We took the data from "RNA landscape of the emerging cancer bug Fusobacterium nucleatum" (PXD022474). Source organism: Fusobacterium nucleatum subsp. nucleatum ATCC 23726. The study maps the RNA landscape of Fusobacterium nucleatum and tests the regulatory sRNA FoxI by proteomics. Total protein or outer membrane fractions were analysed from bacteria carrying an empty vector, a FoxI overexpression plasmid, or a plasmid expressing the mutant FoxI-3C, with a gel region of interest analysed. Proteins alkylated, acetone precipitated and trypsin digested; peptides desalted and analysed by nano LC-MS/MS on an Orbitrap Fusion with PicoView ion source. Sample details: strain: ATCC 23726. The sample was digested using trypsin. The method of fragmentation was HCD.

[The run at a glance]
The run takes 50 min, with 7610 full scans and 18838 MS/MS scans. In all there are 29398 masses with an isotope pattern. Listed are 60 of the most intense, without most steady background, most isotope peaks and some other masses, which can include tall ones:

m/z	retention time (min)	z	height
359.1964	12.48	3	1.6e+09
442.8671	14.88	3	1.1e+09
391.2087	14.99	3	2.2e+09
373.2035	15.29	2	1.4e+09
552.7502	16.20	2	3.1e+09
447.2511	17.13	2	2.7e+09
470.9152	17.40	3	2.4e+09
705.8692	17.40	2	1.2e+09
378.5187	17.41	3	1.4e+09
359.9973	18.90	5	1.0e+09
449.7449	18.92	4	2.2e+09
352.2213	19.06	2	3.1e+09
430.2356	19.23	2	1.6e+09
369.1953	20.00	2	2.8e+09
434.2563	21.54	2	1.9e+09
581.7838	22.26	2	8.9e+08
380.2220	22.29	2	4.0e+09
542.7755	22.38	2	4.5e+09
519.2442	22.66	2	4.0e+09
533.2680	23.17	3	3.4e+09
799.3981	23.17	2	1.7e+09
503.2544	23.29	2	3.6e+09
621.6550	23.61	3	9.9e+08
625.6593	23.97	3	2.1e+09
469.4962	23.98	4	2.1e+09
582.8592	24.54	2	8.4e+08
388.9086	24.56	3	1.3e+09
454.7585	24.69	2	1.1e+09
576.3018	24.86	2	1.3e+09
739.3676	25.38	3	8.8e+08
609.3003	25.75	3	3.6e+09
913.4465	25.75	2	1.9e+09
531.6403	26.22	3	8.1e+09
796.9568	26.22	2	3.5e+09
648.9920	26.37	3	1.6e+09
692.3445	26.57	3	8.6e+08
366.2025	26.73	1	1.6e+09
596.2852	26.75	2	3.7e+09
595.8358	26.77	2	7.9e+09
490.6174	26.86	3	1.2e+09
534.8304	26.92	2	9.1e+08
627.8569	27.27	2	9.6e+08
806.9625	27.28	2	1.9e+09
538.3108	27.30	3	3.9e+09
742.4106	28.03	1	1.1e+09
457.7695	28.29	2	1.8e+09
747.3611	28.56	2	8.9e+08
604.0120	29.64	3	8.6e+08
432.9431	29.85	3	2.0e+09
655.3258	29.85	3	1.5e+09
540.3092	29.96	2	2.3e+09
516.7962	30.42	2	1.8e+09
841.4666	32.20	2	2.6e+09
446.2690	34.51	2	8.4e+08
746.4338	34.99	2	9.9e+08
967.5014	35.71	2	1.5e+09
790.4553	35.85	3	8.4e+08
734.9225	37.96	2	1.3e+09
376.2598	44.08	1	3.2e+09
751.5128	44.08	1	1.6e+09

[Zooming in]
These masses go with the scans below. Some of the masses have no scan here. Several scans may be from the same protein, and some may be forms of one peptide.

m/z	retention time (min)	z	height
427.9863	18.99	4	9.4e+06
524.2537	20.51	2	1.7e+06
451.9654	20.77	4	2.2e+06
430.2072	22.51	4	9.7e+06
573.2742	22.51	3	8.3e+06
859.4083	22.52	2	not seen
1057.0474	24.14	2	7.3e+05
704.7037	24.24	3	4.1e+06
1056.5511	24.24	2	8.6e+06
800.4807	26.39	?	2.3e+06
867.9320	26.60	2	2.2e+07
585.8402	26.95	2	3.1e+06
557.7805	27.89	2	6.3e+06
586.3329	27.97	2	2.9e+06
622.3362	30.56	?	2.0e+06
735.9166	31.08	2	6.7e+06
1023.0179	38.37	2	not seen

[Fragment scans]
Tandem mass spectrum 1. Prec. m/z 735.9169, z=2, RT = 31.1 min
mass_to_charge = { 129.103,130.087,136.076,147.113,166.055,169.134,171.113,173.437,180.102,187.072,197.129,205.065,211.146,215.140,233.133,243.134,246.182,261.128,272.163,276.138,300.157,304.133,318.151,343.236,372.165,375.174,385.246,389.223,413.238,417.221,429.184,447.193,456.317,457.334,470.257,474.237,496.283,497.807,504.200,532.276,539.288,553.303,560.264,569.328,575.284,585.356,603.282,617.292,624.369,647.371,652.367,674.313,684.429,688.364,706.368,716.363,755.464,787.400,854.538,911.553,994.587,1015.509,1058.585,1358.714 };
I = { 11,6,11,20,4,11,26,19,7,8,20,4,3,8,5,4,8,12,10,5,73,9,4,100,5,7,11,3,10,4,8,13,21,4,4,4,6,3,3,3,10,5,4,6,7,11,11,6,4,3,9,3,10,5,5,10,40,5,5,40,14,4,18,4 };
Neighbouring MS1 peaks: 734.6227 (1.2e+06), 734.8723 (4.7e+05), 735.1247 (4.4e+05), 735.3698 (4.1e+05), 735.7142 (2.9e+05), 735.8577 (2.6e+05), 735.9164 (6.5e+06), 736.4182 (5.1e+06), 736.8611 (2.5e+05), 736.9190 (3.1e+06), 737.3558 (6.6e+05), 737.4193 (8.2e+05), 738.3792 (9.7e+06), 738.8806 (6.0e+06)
Explained peaks: 129.10 -> y1-H2O, 130.09 -> y1-NH3, 147.11 -> y1, 169.13 -> internal PV-CO, 171.11 -> b2, 187.07 -> internal GE, 197.13 -> internal PV, 205.07 -> internal M[+15.9949]G, 211.15 -> internal IP, 215.14 -> internal EI-CO, 233.13 -> internal IM[+15.9949]-CO, 243.13 -> internal EI, 246.18 -> y2, 261.13 -> internal IM[+15.9949], 272.16 -> a3, 300.16 -> b3, 304.13 -> internal M[+15.9949]GV, 343.24 -> y3, 385.25 -> a4, 413.24 -> b4, 447.19 -> internal GEIM[+15.9949], 456.32 -> y4, 532.28 -> a5, 560.26 -> b5, 585.36 -> y5, 617.29 -> b6, 652.37 -> b7-CH4SO, 684.43 -> y6, 688.36 -> a7, 716.36 -> b7, 755.46 -> y7, 787.40 -> b8, 854.54 -> y8, 911.55 -> y9, 994.59 -> y10-CH4SO, 1015.51 -> b10, 1058.59 -> y10
Interpretation: IGEIM[+15.9949]GVAVEIPVK (99%)
Source protein: Ion-translocating oxidoreductase complex subunit B (rnfB, D5RF75)

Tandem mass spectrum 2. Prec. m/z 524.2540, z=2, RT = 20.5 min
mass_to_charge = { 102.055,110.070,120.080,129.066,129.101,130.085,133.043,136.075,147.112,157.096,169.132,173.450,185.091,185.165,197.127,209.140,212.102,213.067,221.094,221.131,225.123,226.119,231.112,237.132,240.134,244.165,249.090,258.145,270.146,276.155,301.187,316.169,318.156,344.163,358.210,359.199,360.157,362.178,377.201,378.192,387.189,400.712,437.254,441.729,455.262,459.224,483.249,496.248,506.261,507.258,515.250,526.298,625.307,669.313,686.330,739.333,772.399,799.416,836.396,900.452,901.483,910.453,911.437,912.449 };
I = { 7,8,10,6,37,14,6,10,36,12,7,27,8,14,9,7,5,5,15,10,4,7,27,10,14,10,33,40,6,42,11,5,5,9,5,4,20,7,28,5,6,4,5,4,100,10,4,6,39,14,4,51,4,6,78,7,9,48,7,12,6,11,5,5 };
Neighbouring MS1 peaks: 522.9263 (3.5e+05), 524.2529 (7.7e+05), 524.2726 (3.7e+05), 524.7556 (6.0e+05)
Explained peaks: 129.10 -> y1-H2O, 130.09 -> y1-NH3, 133.04 -> C(cam) immonium, 147.11 -> y1, 185.09 -> b2-CH4SO, 212.10 -> internal PGG, 221.09 -> a2, 226.12 -> internal APG, 244.17 -> y2, 249.09 -> b2, 301.19 -> y3, 344.16 -> b3-H2O, 358.21 -> y4, 362.18 -> b3, 441.73 -> y9-H2O²⁺, 455.26 -> y5, 515.25 -> parent-H2O²⁺, 526.30 -> y6, 686.33 -> y7, 799.42 -> y8, 900.45 -> y9
Interpretation: M[+15.9949]TLC[+57.0215]APGGPK (99%)
Source protein: Ion-translocating oxidoreductase complex subunit B (rnfB, D5RF75)

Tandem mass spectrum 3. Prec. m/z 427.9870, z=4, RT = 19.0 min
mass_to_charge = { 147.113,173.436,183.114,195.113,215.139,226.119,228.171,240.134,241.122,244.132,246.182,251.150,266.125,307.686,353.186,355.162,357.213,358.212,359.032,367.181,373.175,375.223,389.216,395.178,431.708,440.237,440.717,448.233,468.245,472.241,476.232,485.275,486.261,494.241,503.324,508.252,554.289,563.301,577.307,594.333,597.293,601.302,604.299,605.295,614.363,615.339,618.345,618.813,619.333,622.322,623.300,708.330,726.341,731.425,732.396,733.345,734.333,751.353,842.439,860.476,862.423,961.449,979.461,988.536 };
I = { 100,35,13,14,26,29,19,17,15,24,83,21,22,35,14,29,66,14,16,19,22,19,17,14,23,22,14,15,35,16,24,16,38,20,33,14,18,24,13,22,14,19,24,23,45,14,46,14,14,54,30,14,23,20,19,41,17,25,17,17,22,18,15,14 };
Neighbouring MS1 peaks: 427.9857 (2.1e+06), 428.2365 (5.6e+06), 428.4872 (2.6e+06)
Explained peaks: 147.11 -> y1, 228.17 -> b2, 246.18 -> y2, 355.16 -> internal DKE-H2O, 357.21 -> b3, 373.18 -> internal DKE, 375.22 -> y3, 472.24 -> internal DKEV, 485.28 -> internal KENL, 486.26 -> y8-NH3²⁺, 503.32 -> y4, 508.25 -> internal LHQE, 554.29 -> y9-H2O²⁺, 563.30 -> y9²⁺, 618.35 -> y5, 731.43 -> y6, 860.48 -> y7, 988.54 -> y8
Interpretation: VKENLHQEIDKEVK (99%)
Source protein: Ion-translocating oxidoreductase complex subunit B (rnfB, D5RF75)

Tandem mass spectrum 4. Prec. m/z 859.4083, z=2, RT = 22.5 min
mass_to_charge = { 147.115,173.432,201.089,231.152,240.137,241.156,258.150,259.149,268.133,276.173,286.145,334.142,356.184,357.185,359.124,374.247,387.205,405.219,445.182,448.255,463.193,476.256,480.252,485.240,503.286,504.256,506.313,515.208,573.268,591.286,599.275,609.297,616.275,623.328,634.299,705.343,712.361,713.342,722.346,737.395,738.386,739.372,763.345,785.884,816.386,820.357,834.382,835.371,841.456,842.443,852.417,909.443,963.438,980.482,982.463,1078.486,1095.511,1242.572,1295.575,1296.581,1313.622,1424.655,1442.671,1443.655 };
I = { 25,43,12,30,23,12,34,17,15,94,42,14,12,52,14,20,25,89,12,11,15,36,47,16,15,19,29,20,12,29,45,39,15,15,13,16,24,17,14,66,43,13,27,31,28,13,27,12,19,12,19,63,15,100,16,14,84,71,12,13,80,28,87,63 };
Explained peaks: 147.12 -> y1, 201.09 -> internal EA, 258.15 -> y2-H2O, 259.15 -> b2-NH3, 276.17 -> b2, 334.14 -> internal AFD, 359.12 -> internal DAGD, 387.21 -> b3-H2O, 405.22 -> b3, 476.26 -> b4, 480.25 -> y4, 591.29 -> y5-H2O, 609.30 -> y5, 623.33 -> b5, 737.40 -> y6, 785.88 -> y14²⁺, 852.42 -> y7, 909.44 -> y8, 963.44 -> b9-H2O, 980.48 -> y9, 1078.49 -> y10-NH3, 1095.51 -> y10, 1242.57 -> y11, 1296.58 -> y12-NH3, 1313.62 -> y12, 1442.67 -> b13
Interpretation: FKEAFDAGDKEGFEK (99%)
Source protein: Ion-translocating oxidoreductase complex subunit B (rnfB, D5RF75)

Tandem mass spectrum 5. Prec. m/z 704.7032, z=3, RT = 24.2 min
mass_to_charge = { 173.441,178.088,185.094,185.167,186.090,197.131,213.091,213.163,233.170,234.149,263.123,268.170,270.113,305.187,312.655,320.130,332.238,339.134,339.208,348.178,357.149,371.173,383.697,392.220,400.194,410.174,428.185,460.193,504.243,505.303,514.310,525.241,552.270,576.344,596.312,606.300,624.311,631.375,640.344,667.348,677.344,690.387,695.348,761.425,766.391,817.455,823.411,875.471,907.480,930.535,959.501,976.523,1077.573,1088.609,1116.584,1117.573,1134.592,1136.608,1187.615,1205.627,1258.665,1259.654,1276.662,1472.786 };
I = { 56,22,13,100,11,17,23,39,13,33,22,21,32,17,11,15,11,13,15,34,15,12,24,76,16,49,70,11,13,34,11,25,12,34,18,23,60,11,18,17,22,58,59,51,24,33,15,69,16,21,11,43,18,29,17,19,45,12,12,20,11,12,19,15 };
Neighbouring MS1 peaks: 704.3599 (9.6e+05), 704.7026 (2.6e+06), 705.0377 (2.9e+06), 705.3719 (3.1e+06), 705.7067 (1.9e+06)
Explained peaks: 185.09 -> internal PD-CO, 185.17 -> a2, 186.09 -> internal NA, 197.13 -> internal VP, 213.09 -> internal PD, 213.16 -> b2, 234.15 -> y2, 268.17 -> internal APV, 270.11 -> internal PDG, 305.19 -> y3, 339.21 -> internal APVA, 371.17 -> internal NANA, 392.22 -> y4, 428.19 -> internal PDGSA, 505.30 -> y5, 525.24 -> internal PDGSAP, 576.34 -> y6, 640.34 -> b7, 690.39 -> y7, 761.43 -> y8, 875.47 -> y9, 959.50 -> y10-NH3, 976.52 -> y10, 1077.57 -> y11, 1116.58 -> y12-H2O, 1117.57 -> y12-NH3, 1134.59 -> y12, 1136.61 -> b13, 1187.62 -> y13-H2O, 1205.63 -> y13, 1258.67 -> y14-H2O, 1259.65 -> y14-NH3, 1276.66 -> y14, 1472.79 -> y16
Interpretation: IVPDGSAPVAAGTTNANAISASK (99%)
Source protein: Ion-translocating oxidoreductase complex subunit B (rnfB, D5RF75)

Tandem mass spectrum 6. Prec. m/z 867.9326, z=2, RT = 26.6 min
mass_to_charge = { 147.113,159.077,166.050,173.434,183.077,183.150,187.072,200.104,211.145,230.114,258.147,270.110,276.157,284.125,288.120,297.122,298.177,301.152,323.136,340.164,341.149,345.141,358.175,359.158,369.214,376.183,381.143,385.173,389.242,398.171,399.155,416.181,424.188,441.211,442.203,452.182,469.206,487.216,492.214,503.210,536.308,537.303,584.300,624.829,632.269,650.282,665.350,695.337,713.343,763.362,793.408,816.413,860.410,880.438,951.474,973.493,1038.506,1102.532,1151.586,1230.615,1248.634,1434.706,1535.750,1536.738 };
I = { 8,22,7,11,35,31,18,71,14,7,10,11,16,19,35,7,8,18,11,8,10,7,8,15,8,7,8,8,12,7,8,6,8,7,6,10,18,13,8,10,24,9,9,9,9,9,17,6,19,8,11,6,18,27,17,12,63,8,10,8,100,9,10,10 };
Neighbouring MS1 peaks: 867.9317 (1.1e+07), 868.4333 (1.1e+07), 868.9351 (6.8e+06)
Explained peaks: 147.11 -> y1, 159.08 -> internal TG, 183.08 -> b2-NH3, 183.15 -> internal PI-CO, 187.07 -> internal GE, 200.10 -> b2, 211.15 -> internal PI, 230.11 -> internal QT, 258.15 -> y2-H2O, 270.11 -> internal TGE-H2O, 276.16 -> y2, 284.13 -> b3-NH3, 288.12 -> internal TGE, 298.18 -> internal PIS, 301.15 -> b3, 340.16 -> b4-H2O, 341.15 -> b4-NH3, 345.14 -> internal SQE, 358.18 -> b4, 369.21 -> internal PISA, 385.17 -> internal TGEP, 389.24 -> y3, 469.21 -> b5-H2O, 487.22 -> b5, 536.31 -> y4, 584.30 -> internal PISASQ, 624.83 -> y11²⁺, 665.35 -> y5, 793.41 -> y6, 880.44 -> y7, 951.47 -> y8, 1038.51 -> y9, 1151.59 -> y10, 1230.62 -> y11-H2O, 1248.63 -> y11, 1434.71 -> y13, 1535.75 -> y14
Interpretation: AQTGEPISASQEFIEK (99%)
Source protein: Ion-translocating oxidoreductase complex subunit B (rnfB, D5RF75)

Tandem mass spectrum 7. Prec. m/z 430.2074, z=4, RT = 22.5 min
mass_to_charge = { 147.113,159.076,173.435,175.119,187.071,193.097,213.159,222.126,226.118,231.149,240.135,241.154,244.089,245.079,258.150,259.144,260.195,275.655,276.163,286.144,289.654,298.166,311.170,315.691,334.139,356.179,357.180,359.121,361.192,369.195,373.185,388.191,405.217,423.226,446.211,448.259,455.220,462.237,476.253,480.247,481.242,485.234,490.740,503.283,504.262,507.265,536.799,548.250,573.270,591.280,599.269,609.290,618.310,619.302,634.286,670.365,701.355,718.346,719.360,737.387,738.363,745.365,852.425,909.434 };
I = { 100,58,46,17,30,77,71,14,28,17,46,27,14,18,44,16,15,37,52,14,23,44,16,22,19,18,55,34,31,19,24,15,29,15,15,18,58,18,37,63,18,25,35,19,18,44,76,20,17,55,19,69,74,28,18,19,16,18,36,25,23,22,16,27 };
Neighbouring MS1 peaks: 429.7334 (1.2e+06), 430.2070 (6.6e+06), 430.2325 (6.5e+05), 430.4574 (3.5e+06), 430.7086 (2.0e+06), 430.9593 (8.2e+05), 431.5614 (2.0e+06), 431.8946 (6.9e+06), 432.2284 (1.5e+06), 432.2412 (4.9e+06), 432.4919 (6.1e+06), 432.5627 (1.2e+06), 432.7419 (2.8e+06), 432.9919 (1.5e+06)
Same neutral mass as scan 4, in a different charge state and at about the same time. Recurring here: that scan's b3, b4, y1, y4, y5, y6 and y8.
Explained peaks: 147.11 -> y1, 259.14 -> b2-NH3, 334.14 -> internal AFD, 359.12 -> internal DAGD, 369.20 -> y6²⁺, 388.19 -> b3-NH3, 405.22 -> b3, 423.23 -> y3, 446.21 -> y8-H2O²⁺, 448.26 -> a4, 455.22 -> y8²⁺, 462.24 -> y4-H2O, 476.25 -> b4, 480.25 -> y4, 490.74 -> y9²⁺, 548.25 -> y10²⁺, 591.28 -> y5-H2O, 609.29 -> y5, 737.39 -> y6, 909.43 -> y8
Interpretation: FKEAFDAGDKEGFEK (99%)
Source protein: Ion-translocating oxidoreductase complex subunit B (rnfB, D5RF75)

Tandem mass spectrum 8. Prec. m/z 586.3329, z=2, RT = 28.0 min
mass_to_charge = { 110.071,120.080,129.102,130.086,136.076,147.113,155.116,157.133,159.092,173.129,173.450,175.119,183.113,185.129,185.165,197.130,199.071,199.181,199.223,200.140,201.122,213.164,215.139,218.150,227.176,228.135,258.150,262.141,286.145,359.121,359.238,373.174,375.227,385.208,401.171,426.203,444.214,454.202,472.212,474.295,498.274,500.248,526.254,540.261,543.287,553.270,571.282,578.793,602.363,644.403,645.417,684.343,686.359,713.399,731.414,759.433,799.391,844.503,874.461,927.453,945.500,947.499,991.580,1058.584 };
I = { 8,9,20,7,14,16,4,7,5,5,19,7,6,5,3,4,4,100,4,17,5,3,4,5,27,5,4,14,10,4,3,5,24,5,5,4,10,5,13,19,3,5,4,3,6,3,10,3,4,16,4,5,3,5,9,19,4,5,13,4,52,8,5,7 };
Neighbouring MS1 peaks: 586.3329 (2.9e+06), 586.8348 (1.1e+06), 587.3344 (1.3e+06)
Explained peaks: 129.10 -> y1-H2O, 130.09 -> y1-NH3, 147.11 -> y1, 157.13 -> internal IA-CO, 185.13 -> internal IA, 199.18 -> a2, 227.18 -> b2, 262.14 -> y2, 359.12 -> internal ADN[+0.9840]G, 375.23 -> y3, 401.17 -> internal DN[+0.9840]GI, 474.30 -> y4, 644.40 -> y6, 759.43 -> y7, 874.46 -> y8, 945.50 -> y9, 1058.58 -> y10
Interpretation: IIADN[+0.9840]GIVLDK (99%)
Source protein: Methyltransferase domain-containing protein (HMPREF0397_1389, D5RDV4)

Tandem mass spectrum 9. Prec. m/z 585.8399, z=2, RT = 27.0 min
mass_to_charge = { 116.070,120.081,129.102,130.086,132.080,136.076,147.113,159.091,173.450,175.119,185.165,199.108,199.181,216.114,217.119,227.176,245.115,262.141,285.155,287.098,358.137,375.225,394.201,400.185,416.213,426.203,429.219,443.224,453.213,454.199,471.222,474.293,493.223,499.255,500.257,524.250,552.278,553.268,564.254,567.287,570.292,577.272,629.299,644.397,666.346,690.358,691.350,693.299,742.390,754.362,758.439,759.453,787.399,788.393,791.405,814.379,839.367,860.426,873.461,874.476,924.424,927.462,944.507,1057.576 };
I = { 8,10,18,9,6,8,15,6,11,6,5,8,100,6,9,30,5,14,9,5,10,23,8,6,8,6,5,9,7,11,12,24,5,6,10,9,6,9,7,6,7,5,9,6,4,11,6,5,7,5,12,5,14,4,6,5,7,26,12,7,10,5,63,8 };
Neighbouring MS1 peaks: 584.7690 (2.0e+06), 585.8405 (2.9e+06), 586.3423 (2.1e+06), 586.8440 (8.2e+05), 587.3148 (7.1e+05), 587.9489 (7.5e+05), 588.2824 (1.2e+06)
Against scan 8, the neutral mass is about 0.99 Da lighter. Recurring here: scan 8's b2, y1, y2, y3, y4 and y6. Moved by the same mass: that scan's y7 to 758.44, y8 to 873.46, y9 to 944.51, y10 to 1057.58.
Explained peaks: 129.10 -> y1-H2O, 130.09 -> y1-NH3, 147.11 -> y1, 199.18 -> a2, 227.18 -> b2, 245.12 -> y2-NH3, 262.14 -> y2, 285.16 -> internal NGI, 287.10 -> internal DNG, 358.14 -> internal ADNG, 375.23 -> y3, 400.19 -> internal DNGI, 474.29 -> y4, 567.29 -> b6-NH3, 644.40 -> y6, 758.44 -> y7, 873.46 -> y8, 944.51 -> y9, 1057.58 -> y10
Interpretation: IIADNGIVLDK (99%)
Source protein: Methyltransferase domain-containing protein (HMPREF0397_1389, D5RDV4)

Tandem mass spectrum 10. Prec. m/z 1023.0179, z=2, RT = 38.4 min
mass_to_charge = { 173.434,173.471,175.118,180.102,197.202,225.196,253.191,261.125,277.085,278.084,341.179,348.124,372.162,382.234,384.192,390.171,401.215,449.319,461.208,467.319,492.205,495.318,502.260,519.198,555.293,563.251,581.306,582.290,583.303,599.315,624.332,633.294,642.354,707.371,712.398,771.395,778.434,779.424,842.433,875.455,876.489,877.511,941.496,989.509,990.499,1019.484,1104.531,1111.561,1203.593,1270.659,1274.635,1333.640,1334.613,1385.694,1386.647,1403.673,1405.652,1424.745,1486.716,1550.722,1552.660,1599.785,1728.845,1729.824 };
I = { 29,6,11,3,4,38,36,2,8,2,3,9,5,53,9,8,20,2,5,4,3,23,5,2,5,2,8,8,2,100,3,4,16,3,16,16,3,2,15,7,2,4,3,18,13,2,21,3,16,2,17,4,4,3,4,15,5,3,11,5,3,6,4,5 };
Explained peaks: -
Interpretation: unassigned

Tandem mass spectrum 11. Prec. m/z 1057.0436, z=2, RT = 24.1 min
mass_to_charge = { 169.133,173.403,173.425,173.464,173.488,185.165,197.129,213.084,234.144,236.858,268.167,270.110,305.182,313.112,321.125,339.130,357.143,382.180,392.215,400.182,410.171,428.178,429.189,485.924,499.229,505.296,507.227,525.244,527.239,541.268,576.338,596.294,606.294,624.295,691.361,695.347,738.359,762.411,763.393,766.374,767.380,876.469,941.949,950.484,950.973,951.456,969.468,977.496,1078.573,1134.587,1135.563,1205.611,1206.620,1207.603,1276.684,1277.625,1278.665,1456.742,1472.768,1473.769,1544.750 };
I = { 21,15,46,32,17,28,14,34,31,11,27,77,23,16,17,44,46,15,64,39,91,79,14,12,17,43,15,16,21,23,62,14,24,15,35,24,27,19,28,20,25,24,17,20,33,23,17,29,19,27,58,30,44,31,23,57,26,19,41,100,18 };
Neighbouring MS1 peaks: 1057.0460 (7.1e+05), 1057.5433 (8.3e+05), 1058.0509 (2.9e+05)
Compared with scan 5, this peptide measures about 0.98 Da heavier. The peaks in common include scan 5's y2, y3, y4, y5 and y6. Moved by the same mass: scan 5's y7 to 691.36, y8 to 762.41, y10 to 977.50, y12 to 1135.56, y13 to 1206.62.
Explained peaks: 185.17 -> a2, 234.14 -> y2, 268.17 -> internal APV, 270.11 -> internal PDG, 305.18 -> y3, 357.14 -> internal PDGS, 392.22 -> y4, 428.18 -> internal PDGSA, 505.30 -> y5, 576.34 -> y6, 691.36 -> y7, 762.41 -> y8, 941.95 -> y21-H2O²⁺, 950.97 -> y21²⁺, 977.50 -> y10, 1135.56 -> y12, 1206.62 -> y13, 1277.63 -> y14, 1456.74 -> y16-NH3, 1473.77 -> y16
Interpretation: IVPDGSAPVAAGTTNAN[+0.9840]AISASK (98%)
Source protein: Ion-translocating oxidoreductase complex subunit B (rnfB, D5RF75)

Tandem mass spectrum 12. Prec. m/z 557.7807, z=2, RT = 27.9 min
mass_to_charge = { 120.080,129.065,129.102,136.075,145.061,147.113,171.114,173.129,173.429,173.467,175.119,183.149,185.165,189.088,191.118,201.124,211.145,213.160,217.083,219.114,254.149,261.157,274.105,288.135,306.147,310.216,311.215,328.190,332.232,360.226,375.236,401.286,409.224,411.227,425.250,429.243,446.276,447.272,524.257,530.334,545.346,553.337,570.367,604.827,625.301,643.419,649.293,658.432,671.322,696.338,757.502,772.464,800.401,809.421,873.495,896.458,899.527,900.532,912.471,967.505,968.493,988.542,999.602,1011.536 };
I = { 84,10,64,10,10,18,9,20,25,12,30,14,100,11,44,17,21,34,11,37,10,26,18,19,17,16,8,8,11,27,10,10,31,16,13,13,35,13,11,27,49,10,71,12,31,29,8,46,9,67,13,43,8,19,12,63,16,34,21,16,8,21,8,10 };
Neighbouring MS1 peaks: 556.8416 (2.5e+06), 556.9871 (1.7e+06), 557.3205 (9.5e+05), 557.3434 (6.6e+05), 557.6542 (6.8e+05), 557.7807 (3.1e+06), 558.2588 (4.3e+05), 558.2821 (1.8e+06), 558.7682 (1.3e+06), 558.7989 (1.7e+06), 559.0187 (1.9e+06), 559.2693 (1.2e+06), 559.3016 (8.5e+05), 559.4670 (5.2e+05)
Explained peaks: 120.08 -> F immonium, 175.12 -> y1, 191.12 -> a2, 219.11 -> b2, 288.14 -> b3-H2O, 306.15 -> b3, 409.22 -> y3, 524.26 -> y4, 625.30 -> y5, 696.34 -> y6, 809.42 -> y7, 896.46 -> y8, 967.51 -> y9
Interpretation: FASLATDSFR (99%)
Source protein: Methyltransferase domain-containing protein (HMPREF0397_1389, D5RDV4)
Likely interfering peptide: IVDTIPIVNK (2+), giving 147.11 -> y1, 213.16 -> b2, 261.16 -> y2, 328.19 -> b3, 360.23 -> y3, 570.37 -> y5, 899.53 -> y8

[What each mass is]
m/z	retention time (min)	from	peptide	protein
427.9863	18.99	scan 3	VKENLHQEIDKEVK	rnfB
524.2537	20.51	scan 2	M[+15.9949]TLC[+57.0215]APGGPK	rnfB
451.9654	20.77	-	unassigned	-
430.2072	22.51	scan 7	FKEAFDAGDKEGFEK	rnfB
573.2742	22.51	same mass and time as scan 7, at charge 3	FKEAFDAGDKEGFEK	rnfB
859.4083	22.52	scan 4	FKEAFDAGDKEGFEK	rnfB
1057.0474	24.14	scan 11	IVPDGSAPVAAGTTNAN[+0.9840]AISASK	rnfB
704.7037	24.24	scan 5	IVPDGSAPVAAGTTNANAISASK	rnfB
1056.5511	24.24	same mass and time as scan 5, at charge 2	IVPDGSAPVAAGTTNANAISASK	rnfB
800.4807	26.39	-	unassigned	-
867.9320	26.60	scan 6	AQTGEPISASQEFIEK	rnfB
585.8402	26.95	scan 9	IIADNGIVLDK	Methyltransferase domain-containing protein (D5RDV4)
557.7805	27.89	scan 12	FASLATDSFR	Methyltransferase domain-containing protein (D5RDV4)
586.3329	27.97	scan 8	IIADN[+0.9840]GIVLDK	Methyltransferase domain-containing protein (D5RDV4)
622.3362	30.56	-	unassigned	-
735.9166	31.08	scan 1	IGEIM[+15.9949]GVAVEIPVK	rnfB
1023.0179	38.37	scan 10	unassigned	-

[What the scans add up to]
- Scans 1, 2, 3, 4, 5, 6, 7 and 11: 6 peptides of Ion-translocating oxidoreductase complex subunit B (rnfB, D5RF75). These scans cover residues 71-80, 85-98, 114-129, 137-151, 176-198 and 372-385 of its 385 residues.
- Scans 8, 9 and 12: 2 peptides of Methyltransferase domain-containing protein (HMPREF0397_1389, D5RDV4). These scans cover residues 311-331 of its 408 residues.